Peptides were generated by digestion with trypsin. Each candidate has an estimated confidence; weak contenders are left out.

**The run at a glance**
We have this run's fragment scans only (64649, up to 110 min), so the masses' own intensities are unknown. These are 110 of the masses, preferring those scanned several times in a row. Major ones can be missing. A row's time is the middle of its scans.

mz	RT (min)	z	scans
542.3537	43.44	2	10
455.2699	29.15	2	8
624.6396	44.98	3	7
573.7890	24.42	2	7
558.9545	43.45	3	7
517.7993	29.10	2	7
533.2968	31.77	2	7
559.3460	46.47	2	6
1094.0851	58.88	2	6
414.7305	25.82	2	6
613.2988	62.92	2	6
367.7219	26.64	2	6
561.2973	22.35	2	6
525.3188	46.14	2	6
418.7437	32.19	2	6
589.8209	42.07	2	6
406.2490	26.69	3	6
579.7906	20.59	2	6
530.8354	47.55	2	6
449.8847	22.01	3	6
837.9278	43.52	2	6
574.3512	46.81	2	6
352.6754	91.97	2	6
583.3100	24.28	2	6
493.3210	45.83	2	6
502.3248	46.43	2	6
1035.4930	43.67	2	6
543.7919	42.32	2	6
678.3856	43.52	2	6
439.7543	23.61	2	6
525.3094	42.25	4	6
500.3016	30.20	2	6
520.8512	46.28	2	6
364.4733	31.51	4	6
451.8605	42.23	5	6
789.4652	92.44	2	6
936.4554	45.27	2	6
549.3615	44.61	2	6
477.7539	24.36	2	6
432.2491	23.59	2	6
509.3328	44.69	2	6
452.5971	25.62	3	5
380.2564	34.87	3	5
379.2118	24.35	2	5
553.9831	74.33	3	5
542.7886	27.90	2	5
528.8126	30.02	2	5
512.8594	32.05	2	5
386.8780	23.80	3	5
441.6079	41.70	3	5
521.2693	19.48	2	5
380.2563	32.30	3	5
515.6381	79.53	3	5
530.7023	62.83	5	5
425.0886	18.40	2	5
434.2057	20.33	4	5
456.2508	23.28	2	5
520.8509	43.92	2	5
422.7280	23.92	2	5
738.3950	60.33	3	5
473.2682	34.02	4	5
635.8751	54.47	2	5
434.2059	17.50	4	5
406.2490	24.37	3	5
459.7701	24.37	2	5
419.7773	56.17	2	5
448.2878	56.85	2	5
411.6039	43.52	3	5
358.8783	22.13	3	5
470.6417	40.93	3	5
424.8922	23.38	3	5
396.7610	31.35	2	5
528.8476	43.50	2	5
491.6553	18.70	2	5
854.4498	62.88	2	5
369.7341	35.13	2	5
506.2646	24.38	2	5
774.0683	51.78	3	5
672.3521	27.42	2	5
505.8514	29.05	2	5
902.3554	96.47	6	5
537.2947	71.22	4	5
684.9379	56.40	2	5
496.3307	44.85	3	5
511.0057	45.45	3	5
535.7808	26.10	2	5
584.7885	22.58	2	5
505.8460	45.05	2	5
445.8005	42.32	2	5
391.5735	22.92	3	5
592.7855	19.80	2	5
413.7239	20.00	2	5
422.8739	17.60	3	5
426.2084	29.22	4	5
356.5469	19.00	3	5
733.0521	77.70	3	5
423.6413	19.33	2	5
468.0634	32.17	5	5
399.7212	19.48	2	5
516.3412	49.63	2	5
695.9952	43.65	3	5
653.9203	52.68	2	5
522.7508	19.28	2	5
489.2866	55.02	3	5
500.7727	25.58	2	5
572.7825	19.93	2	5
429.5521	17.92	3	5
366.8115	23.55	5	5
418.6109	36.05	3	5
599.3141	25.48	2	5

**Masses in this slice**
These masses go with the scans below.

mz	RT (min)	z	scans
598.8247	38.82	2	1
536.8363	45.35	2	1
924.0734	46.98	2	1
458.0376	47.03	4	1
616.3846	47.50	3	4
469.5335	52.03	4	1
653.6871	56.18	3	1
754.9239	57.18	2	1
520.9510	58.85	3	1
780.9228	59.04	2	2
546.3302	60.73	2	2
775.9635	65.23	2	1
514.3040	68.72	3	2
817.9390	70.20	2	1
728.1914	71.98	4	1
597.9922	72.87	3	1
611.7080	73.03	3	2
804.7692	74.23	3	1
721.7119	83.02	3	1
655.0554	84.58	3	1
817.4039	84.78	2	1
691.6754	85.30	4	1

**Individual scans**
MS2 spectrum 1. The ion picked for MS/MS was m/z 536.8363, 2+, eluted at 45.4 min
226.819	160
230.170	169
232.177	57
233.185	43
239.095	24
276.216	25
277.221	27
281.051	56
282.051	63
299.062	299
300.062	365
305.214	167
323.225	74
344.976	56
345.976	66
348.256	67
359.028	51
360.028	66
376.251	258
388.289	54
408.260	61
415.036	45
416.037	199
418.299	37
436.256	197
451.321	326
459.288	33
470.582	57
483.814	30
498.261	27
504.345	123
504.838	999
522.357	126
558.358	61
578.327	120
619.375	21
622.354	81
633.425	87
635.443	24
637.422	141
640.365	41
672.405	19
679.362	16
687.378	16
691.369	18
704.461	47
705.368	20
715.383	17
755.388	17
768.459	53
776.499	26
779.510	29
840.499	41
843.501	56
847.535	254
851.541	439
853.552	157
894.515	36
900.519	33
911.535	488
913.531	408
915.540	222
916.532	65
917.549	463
Peak assignments: no assignments
Rank 1: no reliable match

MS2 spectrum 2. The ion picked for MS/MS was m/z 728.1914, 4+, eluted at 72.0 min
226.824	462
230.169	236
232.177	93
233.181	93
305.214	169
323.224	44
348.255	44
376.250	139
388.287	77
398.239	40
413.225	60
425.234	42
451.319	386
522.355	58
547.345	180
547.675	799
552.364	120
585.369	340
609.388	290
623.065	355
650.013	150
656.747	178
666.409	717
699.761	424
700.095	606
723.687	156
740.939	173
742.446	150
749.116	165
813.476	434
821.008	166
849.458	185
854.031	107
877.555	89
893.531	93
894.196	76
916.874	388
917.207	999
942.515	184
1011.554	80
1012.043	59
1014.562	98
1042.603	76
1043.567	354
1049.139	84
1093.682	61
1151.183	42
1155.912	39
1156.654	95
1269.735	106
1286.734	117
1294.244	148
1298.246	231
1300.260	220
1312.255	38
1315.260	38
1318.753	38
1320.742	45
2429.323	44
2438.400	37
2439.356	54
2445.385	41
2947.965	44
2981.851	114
Peak assignments:
451.319  y1
552.364  y2
609.388  y3
666.409  y4
813.476  y5
942.515  y6
1043.567  y7
1156.654  y8
1269.735  y9
376.250  b1
1093.682  b5
547.345  b5 2+
821.008  b7 2+
547.675  b7 3+
877.555  b8 2+
585.369  b8 3+
623.065  b9 3+
656.747  b10 3+
1049.139  b11 2+
699.761  b11 3+
1151.183  b13 2+
398.239  y5-H2O 2+
348.255  a1
723.687  precursor-H2O 4+
305.214  cleaved tag
700.095  b11 3+ isotope
Rank 1: (+304.21)-AGLK(+304.21)DK(+304.21)DIITEFGGTK(+304.21), confident

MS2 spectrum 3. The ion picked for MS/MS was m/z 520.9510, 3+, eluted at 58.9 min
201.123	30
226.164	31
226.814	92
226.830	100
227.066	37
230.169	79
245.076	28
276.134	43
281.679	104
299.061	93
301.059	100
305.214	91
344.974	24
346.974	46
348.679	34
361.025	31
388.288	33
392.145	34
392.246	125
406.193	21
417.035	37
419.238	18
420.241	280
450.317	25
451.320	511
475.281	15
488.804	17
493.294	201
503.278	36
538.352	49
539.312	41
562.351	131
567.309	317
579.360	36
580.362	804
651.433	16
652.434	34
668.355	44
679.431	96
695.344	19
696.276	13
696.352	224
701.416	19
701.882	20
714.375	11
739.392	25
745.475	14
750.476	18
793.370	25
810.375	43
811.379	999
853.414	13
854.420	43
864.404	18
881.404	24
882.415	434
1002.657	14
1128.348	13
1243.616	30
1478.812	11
Peak assignments:
451.320  y1
226.164  y1 2+
580.362  y2
679.431  y3
420.241  b1
567.309  b2
696.352  b3
811.379  b4
882.415  b5
562.351  y2-H2O
281.679  y2-H2O 2+
793.370  b4-H2O
864.404  b5-H2O
392.246  a1
539.312  a2
668.355  a3
854.420  a5
227.066  int(ED-H2O)
245.076  int(ED)
392.145  int(FED)
305.214  cleaved tag
Rank 1: (+304.21)-DFEDAVEK(+304.21), confident

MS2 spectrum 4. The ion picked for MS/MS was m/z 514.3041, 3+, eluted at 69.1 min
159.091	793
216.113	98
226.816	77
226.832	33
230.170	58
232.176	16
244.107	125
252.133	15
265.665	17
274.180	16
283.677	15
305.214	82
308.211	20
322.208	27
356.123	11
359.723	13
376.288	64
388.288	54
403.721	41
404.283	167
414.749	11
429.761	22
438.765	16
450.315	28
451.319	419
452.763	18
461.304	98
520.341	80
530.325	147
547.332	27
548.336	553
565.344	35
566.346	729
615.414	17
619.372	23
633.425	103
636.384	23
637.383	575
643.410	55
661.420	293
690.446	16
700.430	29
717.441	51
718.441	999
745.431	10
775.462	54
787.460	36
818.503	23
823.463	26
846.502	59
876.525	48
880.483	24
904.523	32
Peak assignments:
451.319  y1
566.346  y2
283.677  y2 2+
637.383  y3
823.463  y4
880.483  y5
404.283  b1
461.304  b2
548.336  b3
661.420  b4
718.441  b5
904.523  b6
619.372  y3-H2O
403.721  y4-NH3 2+
530.325  b3-H2O
643.410  b4-H2O
700.430  b5-H2O
376.288  a1
520.341  a3
633.425  a4
690.446  a5
876.525  a6
216.113  int(GW-CO)
244.107  int(GW)
159.091  immonium W
305.214  cleaved tag
Rank 1: (+304.21)-VGSLGWAN(+0.98)K(+304.21), confident

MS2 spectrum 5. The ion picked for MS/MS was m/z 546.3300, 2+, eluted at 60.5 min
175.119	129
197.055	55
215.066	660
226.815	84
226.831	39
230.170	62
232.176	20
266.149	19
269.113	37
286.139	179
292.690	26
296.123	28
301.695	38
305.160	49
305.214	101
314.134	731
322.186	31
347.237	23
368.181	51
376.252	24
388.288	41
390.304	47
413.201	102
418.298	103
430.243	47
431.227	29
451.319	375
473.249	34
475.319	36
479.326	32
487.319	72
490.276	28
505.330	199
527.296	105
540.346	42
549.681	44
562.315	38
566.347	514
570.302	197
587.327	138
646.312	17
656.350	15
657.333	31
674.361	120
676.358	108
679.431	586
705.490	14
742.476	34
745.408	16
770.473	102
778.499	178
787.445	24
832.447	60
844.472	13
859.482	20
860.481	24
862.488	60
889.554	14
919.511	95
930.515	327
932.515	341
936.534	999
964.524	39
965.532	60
Peak assignments:
175.119  y1
322.186  y2
490.276  y4
587.327  y5
674.361  y6
418.298  b1
505.330  b2
770.473  b5
305.160  y2-NH3
473.249  y4-NH3
570.302  y5-NH3
656.350  y6-H2O
657.333  y6-NH3
487.319  b2-H2O
390.304  a1
742.476  a5
305.214  cleaved tag
Rank 1: (+304.21)-LSPPAFR, confident

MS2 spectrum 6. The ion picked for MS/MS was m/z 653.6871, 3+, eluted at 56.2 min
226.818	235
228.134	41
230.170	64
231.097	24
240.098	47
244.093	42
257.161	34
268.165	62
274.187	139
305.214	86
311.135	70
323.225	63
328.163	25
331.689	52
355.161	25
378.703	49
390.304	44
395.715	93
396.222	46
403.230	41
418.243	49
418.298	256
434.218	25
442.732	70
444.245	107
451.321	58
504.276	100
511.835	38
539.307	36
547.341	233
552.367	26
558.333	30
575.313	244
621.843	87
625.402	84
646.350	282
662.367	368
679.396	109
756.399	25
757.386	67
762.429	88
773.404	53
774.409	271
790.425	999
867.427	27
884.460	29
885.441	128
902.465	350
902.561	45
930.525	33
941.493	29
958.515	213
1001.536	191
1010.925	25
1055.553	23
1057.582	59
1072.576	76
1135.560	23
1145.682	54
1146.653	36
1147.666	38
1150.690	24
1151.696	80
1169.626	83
Peak assignments:
274.187  y2
403.230  y3
504.276  y4
575.313  y5
646.350  y6
774.409  y7
902.465  y8
1001.536  y9
1072.576  y10
1169.626  y11
418.298  b1
547.341  b2
662.367  b3
790.425  b4
958.515  b6
1057.582  b7
257.161  y2-NH3
756.399  y7-H2O
757.386  y7-NH3
378.703  y7-H2O 2+
884.460  y8-H2O
885.441  y8-NH3
442.732  y8-H2O 2+
1055.553  y10-NH3
773.404  b4-NH3
941.493  b6-NH3
390.304  a1
762.429  a4
930.525  a6
228.134  int(VQ)
231.097  int(TE)
244.093  int(DQ)
268.165  int(PAV)
328.163  int(QQA)
396.222  int(QPAV)
305.214  cleaved tag
Rank 1: (+304.21)-LEDQPAVQQAATEVR, confident

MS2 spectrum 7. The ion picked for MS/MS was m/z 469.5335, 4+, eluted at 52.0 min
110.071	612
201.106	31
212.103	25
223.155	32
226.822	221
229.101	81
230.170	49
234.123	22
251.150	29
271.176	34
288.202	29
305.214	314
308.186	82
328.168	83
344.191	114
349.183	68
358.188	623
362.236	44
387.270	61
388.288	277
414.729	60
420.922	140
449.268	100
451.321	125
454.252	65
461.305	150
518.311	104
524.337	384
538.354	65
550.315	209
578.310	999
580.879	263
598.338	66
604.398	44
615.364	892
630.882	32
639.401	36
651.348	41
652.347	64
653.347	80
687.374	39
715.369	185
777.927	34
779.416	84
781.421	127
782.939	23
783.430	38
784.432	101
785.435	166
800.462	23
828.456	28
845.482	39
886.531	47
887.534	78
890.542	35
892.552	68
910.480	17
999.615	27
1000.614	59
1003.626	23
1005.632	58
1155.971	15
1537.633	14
Peak assignments:
288.202  y2
387.270  y3
518.311  y4
615.364  y5
308.186  y5 2+
524.337  y6 2+
580.879  y7 2+
362.236  b1
449.268  b2
578.310  b3
715.369  b4
358.188  b4 2+
828.456  b5
414.729  b5 2+
630.882  b6 2+
420.922  b6 3+
271.176  y2-NH3
251.150  y4-NH3 2+
598.338  y5-NH3
349.183  b4-H2O 2+
550.315  a3
687.374  a4
800.462  a5
201.106  int(PM-CO)
229.101  int(PM)
328.168  int(PMV)
110.071  immonium H
305.214  cleaved tag
Rank 1: (+304.21)-GSEHLK(+304.21)PMVLR, confident

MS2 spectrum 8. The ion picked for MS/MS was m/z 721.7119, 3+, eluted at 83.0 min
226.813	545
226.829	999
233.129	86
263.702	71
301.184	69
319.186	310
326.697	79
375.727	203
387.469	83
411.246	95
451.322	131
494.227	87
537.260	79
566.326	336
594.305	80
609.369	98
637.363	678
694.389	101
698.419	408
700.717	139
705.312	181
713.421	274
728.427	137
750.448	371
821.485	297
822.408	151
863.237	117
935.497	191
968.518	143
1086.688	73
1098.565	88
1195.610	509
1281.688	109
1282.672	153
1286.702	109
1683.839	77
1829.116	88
Peak assignments:
594.305  y5
822.408  y7
935.497  y8
1098.565  y9
1195.610  y10
566.326  b2
637.363  b3
750.448  b4
821.485  b5
968.518  b6
609.369  a3
Rank 1: (+304.21)-NFALAM(+15.99)PYLVEQGFSR, confident

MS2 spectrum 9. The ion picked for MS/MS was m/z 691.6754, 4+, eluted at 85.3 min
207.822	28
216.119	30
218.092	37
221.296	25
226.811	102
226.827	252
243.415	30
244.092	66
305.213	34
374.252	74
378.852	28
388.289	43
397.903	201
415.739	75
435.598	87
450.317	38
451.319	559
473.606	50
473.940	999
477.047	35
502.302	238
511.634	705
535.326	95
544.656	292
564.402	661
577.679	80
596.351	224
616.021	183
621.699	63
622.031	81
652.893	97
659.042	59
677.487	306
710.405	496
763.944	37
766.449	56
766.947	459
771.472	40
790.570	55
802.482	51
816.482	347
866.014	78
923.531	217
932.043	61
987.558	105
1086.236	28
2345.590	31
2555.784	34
Peak assignments:
451.319  y1
564.402  y2
677.487  y3
790.570  y4
596.351  b5 2+
397.903  b5 3+
652.893  b6 2+
435.598  b6 3+
710.405  b7 2+
473.940  b7 3+
766.947  b8 2+
511.634  b8 3+
816.482  b9 2+
544.656  b9 3+
866.014  b10 2+
577.679  b10 3+
923.531  b11 2+
616.021  b11 3+
987.558  b12 2+
244.092  int(DQ)
305.213  cleaved tag
Rank 1: (+304.21)-TK(+304.21)THDIDLVVDQLILK(+304.21), confident

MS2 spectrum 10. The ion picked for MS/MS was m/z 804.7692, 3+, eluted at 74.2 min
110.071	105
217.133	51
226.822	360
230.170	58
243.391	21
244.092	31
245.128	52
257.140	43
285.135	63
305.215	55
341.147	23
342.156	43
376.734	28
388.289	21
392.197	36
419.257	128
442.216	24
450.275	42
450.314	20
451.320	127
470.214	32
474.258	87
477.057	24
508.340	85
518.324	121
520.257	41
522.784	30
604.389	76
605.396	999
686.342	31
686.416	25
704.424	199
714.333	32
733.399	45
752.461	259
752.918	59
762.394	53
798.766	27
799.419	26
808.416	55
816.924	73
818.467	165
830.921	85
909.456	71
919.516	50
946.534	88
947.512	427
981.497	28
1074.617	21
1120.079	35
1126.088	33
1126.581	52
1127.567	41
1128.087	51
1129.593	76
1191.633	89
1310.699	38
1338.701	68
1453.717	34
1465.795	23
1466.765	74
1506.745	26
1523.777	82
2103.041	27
Peak assignments:
451.320  y1
508.340  y2
605.396  y3
752.461  y4
376.734  y4 2+
946.534  y6
1465.795  y10
733.399  y10 2+
419.257  b1
518.324  b2
704.424  b4
818.467  b5
947.512  b6
1191.633  b8
1338.701  b9
1466.765  b10
1523.777  b11
830.921  b12 2+
981.497  b15 2+
686.416  b4-H2O
1506.745  b11-NH3
919.516  a6
1310.699  a9
798.766  precursor-H2O 3+
217.133  int(PF-CO)
244.092  int(NE)
245.128  int(PF)
257.140  int(HF-CO)
285.135  int(HF)
341.147  int(NEP)
342.156  int(GHF)
392.197  int(PFF)
470.214  int(FQGH)
520.257  int(PFFQ)
714.333  int(PFFQGH)
110.071  immonium H
305.215  cleaved tag
Rank 1: (+304.21)-NVSVNEPFFQGHFPGK(+304.21), confident

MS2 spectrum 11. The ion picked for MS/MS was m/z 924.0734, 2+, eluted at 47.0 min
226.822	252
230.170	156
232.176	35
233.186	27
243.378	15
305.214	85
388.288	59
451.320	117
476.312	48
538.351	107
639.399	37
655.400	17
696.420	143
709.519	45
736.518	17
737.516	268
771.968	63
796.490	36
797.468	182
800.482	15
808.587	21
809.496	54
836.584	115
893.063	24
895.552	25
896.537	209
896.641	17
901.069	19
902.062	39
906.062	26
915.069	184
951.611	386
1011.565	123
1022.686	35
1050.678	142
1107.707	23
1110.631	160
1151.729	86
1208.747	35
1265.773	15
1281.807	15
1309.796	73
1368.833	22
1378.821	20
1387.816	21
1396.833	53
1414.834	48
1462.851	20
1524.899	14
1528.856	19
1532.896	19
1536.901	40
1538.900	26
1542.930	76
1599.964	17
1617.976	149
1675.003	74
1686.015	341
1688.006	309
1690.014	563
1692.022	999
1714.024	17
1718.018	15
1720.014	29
Peak assignments:
451.320  y1
538.351  y2
639.399  y3
696.420  y4
797.468  y5
896.537  y6
1011.565  y7
1110.631  y8
737.516  b1
836.584  b2
951.611  b3
1050.678  b4
1151.729  b5
1208.747  b6
1309.796  b7
655.400  b7 2+
1396.833  b8
1378.821  b8-H2O
709.519  a1
808.587  a2
1022.686  a4
1281.807  a7
1368.833  a8
915.069  precursor-H2O 2+
305.214  cleaved tag
Rank 1: (+304.21)-K(+304.21)VDVTGTSK(+304.21), confident

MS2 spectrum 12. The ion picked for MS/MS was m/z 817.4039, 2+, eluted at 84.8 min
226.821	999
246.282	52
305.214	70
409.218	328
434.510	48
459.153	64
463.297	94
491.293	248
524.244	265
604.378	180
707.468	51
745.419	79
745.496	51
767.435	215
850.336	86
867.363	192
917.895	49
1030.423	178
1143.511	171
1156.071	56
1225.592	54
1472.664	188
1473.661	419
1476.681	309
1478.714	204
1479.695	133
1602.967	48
Peak assignments:
409.218  y3
524.244  y4
867.363  y7
1030.423  y8
1143.511  y9
491.293  b1
604.378  b2
767.435  b3
1225.592  b7
850.336  y7-NH3
463.297  a1
459.153  int(PMDD)
305.214  cleaved tag
Rank 1: (+304.21)-WLYPMDDFSR, confident

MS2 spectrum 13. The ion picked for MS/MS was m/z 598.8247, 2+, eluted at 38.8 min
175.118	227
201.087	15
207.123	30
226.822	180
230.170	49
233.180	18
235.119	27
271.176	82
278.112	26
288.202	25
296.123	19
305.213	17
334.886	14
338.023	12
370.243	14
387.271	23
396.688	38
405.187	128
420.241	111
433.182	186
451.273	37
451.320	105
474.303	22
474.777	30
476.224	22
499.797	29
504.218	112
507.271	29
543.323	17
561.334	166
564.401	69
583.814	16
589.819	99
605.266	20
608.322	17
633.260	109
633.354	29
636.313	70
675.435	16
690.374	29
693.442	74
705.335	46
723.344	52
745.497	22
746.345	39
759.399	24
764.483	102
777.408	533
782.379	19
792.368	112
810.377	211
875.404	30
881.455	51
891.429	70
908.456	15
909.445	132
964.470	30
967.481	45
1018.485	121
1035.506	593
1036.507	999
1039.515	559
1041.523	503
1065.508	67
Peak assignments:
175.118  y1
288.202  y2
387.271  y3
474.303  y4
561.334  y5
690.374  y6
777.408  y7
420.241  b1
507.271  b2
636.313  b3
723.344  b4
810.377  b5
909.445  b6
271.176  y2-NH3
370.243  y3-NH3
543.323  y5-H2O
759.399  y7-H2O
705.335  b4-H2O
792.368  b5-H2O
891.429  b6-H2O
608.322  a3
782.379  a5
881.455  a6
589.819  precursor-H2O 2+
305.213  cleaved tag
Rank 1: (+304.21)-DSESSVLR, confident

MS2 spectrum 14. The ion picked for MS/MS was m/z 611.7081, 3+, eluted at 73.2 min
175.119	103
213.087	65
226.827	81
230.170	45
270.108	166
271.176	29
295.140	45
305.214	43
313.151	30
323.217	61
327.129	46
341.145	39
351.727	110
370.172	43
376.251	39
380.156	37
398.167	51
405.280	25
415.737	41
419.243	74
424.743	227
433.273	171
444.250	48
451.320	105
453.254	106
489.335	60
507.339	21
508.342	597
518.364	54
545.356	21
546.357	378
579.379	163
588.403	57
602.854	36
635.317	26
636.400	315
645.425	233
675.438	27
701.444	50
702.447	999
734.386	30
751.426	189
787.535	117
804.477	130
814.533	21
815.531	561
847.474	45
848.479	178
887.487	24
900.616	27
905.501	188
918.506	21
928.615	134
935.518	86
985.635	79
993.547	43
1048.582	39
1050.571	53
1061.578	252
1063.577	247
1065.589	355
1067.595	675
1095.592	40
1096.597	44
Peak assignments:
451.320  y1
508.342  y2
579.379  y3
636.400  y4
751.426  y5
848.479  y6
424.743  y6 2+
905.501  y7
453.254  y7 2+
433.273  b2
546.357  b3
645.425  b4
702.447  b5
815.531  b6
928.615  b7
985.635  b8
405.280  a2
518.364  a3
787.535  a6
900.616  a7
213.087  int(PN(+0.98))
270.108  int(GPN(+0.98))
327.129  int(GPN(+0.98)G)
341.145  int(PN(+0.98)GA)
398.167  int(PN(+0.98)GAG)
305.214  cleaved tag
Rank 1: (+304.21)-GAIVGIIGPN(+0.98)GAGK(+304.21), confident

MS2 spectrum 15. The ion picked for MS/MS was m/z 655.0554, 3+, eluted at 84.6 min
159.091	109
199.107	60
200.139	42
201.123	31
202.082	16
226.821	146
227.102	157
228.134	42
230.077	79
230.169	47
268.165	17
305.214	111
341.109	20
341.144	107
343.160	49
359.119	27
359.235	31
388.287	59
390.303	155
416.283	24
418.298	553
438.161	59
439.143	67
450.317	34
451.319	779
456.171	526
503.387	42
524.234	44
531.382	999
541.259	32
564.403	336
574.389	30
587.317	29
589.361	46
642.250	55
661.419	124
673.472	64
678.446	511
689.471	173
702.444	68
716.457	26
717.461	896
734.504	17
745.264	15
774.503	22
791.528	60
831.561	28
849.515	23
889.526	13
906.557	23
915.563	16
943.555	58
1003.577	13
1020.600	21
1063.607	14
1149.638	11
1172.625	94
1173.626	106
Peak assignments:
451.319  y1
564.403  y2
678.446  y3
791.528  y4
906.557  y5
1020.600  y6
1149.638  y7
418.298  b1
531.382  b2
717.461  b3
943.555  b5
1172.625  b7
661.419  y3-NH3
774.503  y4-NH3
889.526  y5-NH3
1003.577  y6-NH3
390.303  a1
503.387  a2
689.471  a3
915.563  a5
199.107  int(PE-CO)
200.139  int(IN-CO)
202.082  int(ND-CO)
227.102  int(PE)
228.134  int(IN)
230.077  int(ND)
341.109  int(END-H2O)
341.144  int(PEN)
343.160  int(NDI)
359.119  int(END)
456.171  int(PEND)
159.091  immonium W
305.214  cleaved tag
1173.626  b7 isotope
Rank 1: (+304.21)-IIWPENDINLK(+304.21), confident
Likely co-fragmented peptide: (+304.21)-GQVIFVDAPGLIK(+304.21) (3+), giving b3 589.361, b4 702.444, y4 734.504, y5 831.561, b5 849.515, b7 1063.607

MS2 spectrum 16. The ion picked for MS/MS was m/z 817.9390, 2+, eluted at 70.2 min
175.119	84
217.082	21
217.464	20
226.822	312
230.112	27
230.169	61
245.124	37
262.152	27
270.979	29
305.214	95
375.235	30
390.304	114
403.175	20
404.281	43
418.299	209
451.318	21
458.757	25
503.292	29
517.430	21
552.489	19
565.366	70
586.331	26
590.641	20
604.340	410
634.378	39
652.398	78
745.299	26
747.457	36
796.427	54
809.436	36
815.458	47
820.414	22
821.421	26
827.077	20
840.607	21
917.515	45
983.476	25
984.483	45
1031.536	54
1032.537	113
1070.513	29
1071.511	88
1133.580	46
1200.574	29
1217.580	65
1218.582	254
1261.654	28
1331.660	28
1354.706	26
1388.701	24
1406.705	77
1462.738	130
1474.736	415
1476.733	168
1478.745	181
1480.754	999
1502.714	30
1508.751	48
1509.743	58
Peak assignments:
175.119  y1
262.152  y2
375.235  y3
503.292  y4
604.340  y5
820.414  y7
983.476  y8
1070.513  y9
1217.580  y10
418.299  b1
565.366  b2
652.398  b3
815.458  b4
1031.536  b6
245.124  y2-NH3
586.331  y5-H2O
390.304  a1
305.214  cleaved tag
Rank 1: (+304.21)-LFSYTDTQISR, confident

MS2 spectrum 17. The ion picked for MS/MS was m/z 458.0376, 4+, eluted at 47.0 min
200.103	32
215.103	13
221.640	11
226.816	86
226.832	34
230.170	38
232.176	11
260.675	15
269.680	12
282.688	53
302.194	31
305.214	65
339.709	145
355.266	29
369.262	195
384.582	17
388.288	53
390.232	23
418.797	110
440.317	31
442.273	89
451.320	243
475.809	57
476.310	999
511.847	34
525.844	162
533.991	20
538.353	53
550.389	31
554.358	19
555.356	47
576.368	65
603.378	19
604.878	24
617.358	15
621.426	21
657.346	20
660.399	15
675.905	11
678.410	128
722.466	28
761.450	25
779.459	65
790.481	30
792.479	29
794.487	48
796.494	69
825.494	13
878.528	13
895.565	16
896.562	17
Relative to scan 11, this peptide measures about 18.01 Da lighter. Shared peaks include that scan's y1 and y2. Shifted by that mass: scan 11's y4 to 678.410, y5 to 779.459, y6 to 878.528.
Peak assignments:
451.320  y1
538.353  y2
269.680  y2 2+
678.410  y4
339.709  y4 2+
779.459  y5
390.232  y5 2+
878.528  y6
369.262  b1 2+
418.797  b2 2+
476.310  b3 2+
525.844  b4 2+
576.368  b5 2+
604.878  b6 2+
260.675  y2-H2O 2+
603.378  y3-H2O
302.194  y3-H2O 2+
660.399  y4-H2O
761.450  y5-H2O
215.103  int(VD)
305.214  cleaved tag
Rank 1: (+304.21)-K(+304.21)VDVTGT(-18.01)SK(+304.21), probable

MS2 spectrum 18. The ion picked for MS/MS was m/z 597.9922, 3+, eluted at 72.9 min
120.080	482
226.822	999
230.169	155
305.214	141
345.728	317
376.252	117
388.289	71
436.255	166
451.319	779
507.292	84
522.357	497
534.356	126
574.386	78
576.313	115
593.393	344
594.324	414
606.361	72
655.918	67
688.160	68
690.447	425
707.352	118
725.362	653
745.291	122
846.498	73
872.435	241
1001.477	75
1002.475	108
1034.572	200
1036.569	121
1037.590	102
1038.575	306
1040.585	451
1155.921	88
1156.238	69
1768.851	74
Peak assignments:
451.319  y1
522.357  y2
593.393  y3
690.447  y4
345.728  y4 2+
376.252  b1
507.292  b2
594.324  b3
725.362  b4
872.435  b5
1001.477  b6
576.313  b3-H2O
707.352  b4-H2O
120.080  immonium F
305.214  cleaved tag
Rank 1: (+304.21)-AMSMFETPAAK(+304.21), confident

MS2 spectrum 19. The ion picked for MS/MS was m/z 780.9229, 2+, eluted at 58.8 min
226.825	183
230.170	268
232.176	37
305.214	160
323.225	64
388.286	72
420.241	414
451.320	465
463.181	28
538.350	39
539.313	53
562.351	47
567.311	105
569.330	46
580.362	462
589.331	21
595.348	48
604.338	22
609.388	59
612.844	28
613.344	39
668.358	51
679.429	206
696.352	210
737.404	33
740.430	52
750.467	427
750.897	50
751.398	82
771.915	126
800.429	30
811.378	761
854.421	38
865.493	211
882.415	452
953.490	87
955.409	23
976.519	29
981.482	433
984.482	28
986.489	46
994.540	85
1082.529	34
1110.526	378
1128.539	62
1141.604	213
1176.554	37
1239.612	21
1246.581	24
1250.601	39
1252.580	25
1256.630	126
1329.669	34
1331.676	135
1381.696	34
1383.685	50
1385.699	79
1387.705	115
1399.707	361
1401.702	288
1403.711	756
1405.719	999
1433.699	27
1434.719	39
The same neutral mass as scan 3, in a different charge state and at about the same time. Shared peaks include scan 3's b1, b2, b3, b4, b5, y1, y2 and y3.
Peak assignments:
451.320  y1
580.362  y2
679.429  y3
750.467  y4
865.493  y5
994.540  y6
1141.604  y7
420.241  b1
567.311  b2
696.352  b3
811.378  b4
882.415  b5
981.482  b6
1110.526  b7
562.351  y2-H2O
976.519  y6-H2O
539.313  a2
668.358  a3
854.421  a5
953.490  a6
1082.529  a7
771.915  precursor-H2O 2+
463.181  int(FEDA)
305.214  cleaved tag
Rank 1: (+304.21)-DFEDAVEK(+304.21), confident

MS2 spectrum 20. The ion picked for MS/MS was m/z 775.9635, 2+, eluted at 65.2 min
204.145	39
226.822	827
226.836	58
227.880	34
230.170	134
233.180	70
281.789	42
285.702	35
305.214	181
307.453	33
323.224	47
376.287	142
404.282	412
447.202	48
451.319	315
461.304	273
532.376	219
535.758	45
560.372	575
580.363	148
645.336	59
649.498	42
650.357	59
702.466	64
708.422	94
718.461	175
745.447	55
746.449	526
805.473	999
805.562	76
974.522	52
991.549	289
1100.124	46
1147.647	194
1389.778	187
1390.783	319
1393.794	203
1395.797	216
Peak assignments:
451.319  y1
580.363  y2
708.422  y3
805.473  y4
991.549  y5
1147.647  y7
404.282  b1
461.304  b2
560.372  b3
746.449  b4
974.522  y5-NH3
376.287  a1
532.376  a3
305.214  cleaved tag
Rank 1: (+304.21)-VGVWPQEK(+304.21), confident

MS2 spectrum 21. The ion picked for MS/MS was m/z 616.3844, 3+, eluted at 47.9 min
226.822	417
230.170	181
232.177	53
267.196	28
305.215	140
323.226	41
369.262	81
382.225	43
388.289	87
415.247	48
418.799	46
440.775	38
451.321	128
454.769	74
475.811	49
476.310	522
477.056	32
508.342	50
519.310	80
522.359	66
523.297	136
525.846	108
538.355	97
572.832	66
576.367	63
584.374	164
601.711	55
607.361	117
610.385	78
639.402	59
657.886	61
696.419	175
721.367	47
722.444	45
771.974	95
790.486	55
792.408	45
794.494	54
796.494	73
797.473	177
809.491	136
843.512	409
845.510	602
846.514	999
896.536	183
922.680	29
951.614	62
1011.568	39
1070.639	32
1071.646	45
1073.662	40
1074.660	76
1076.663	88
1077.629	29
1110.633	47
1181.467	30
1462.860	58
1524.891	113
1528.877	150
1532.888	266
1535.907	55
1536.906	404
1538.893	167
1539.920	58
The same neutral mass as scan 11, in a different charge state. The peaks in common include that scan's y1, y2, y3, y4, y5, y6, y7 and y8.
Peak assignments:
451.321  y1
538.355  y2
639.402  y3
696.419  y4
797.473  y5
896.536  y6
1011.568  y7
1110.633  y8
369.262  b1 2+
418.799  b2 2+
951.614  b3
476.310  b3 2+
525.846  b4 2+
576.367  b5 2+
610.385  precursor-H2O 3+
305.215  cleaved tag
Rank 1: (+304.21)-K(+304.21)VDVTGTSK(+304.21), confident

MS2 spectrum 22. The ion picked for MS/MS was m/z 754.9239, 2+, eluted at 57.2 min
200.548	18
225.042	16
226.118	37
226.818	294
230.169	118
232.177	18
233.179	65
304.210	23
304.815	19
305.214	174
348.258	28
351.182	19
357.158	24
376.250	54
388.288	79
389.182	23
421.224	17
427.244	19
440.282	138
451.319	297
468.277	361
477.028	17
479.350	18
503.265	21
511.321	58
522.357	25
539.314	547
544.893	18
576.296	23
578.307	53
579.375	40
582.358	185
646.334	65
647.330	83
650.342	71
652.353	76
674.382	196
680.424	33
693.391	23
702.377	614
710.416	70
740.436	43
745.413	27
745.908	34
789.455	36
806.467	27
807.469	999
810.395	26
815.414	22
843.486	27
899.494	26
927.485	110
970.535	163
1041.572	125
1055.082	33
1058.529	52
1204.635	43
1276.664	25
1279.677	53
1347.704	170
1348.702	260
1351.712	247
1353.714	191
Peak assignments:
451.319  y1
582.358  y2
710.416  y3
807.469  y4
970.535  y5
1041.572  y6
468.277  b1
539.314  b2
702.377  b3
927.485  b5
1058.529  b6
693.391  y3-NH3
789.455  y4-H2O
440.282  a1
511.321  a2
674.382  a3
899.494  a5
226.118  int(PQ)
357.158  int(PQM)
389.182  int(YPQ)
305.214  cleaved tag
Rank 1: (+304.21)-YAYPQMK(+304.21), confident

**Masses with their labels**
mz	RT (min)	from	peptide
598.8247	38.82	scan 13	(+304.21)-DSESSVLR
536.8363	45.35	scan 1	unassigned
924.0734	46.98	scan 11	(+304.21)-K(+304.21)VDVTGTSK(+304.21)
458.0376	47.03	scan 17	(+304.21)-K(+304.21)VDVTGT(-18.01)SK(+304.21)
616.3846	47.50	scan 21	(+304.21)-K(+304.21)VDVTGTSK(+304.21)
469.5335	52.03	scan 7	(+304.21)-GSEHLK(+304.21)PMVLR
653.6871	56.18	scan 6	(+304.21)-LEDQPAVQQAATEVR
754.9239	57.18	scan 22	(+304.21)-YAYPQMK(+304.21)
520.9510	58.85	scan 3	(+304.21)-DFEDAVEK(+304.21)
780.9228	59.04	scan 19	(+304.21)-DFEDAVEK(+304.21)
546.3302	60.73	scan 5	(+304.21)-LSPPAFR
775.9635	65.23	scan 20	(+304.21)-VGVWPQEK(+304.21)
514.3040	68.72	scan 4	(+304.21)-VGSLGWAN(+0.98)K(+304.21)
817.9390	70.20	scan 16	(+304.21)-LFSYTDTQISR
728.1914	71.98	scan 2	(+304.21)-AGLK(+304.21)DK(+304.21)DIITEFGGTK(+304.21)
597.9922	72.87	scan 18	(+304.21)-AMSMFETPAAK(+304.21)
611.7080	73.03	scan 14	(+304.21)-GAIVGIIGPN(+0.98)GAGK(+304.21)
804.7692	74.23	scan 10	(+304.21)-NVSVNEPFFQGHFPGK(+304.21)
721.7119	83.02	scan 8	(+304.21)-NFALAM(+15.99)PYLVEQGFSR
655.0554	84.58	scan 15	(+304.21)-IIWPENDINLK(+304.21)
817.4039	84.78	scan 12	(+304.21)-WLYPMDDFSR
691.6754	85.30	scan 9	(+304.21)-TK(+304.21)THDIDLVVDQLILK(+304.21)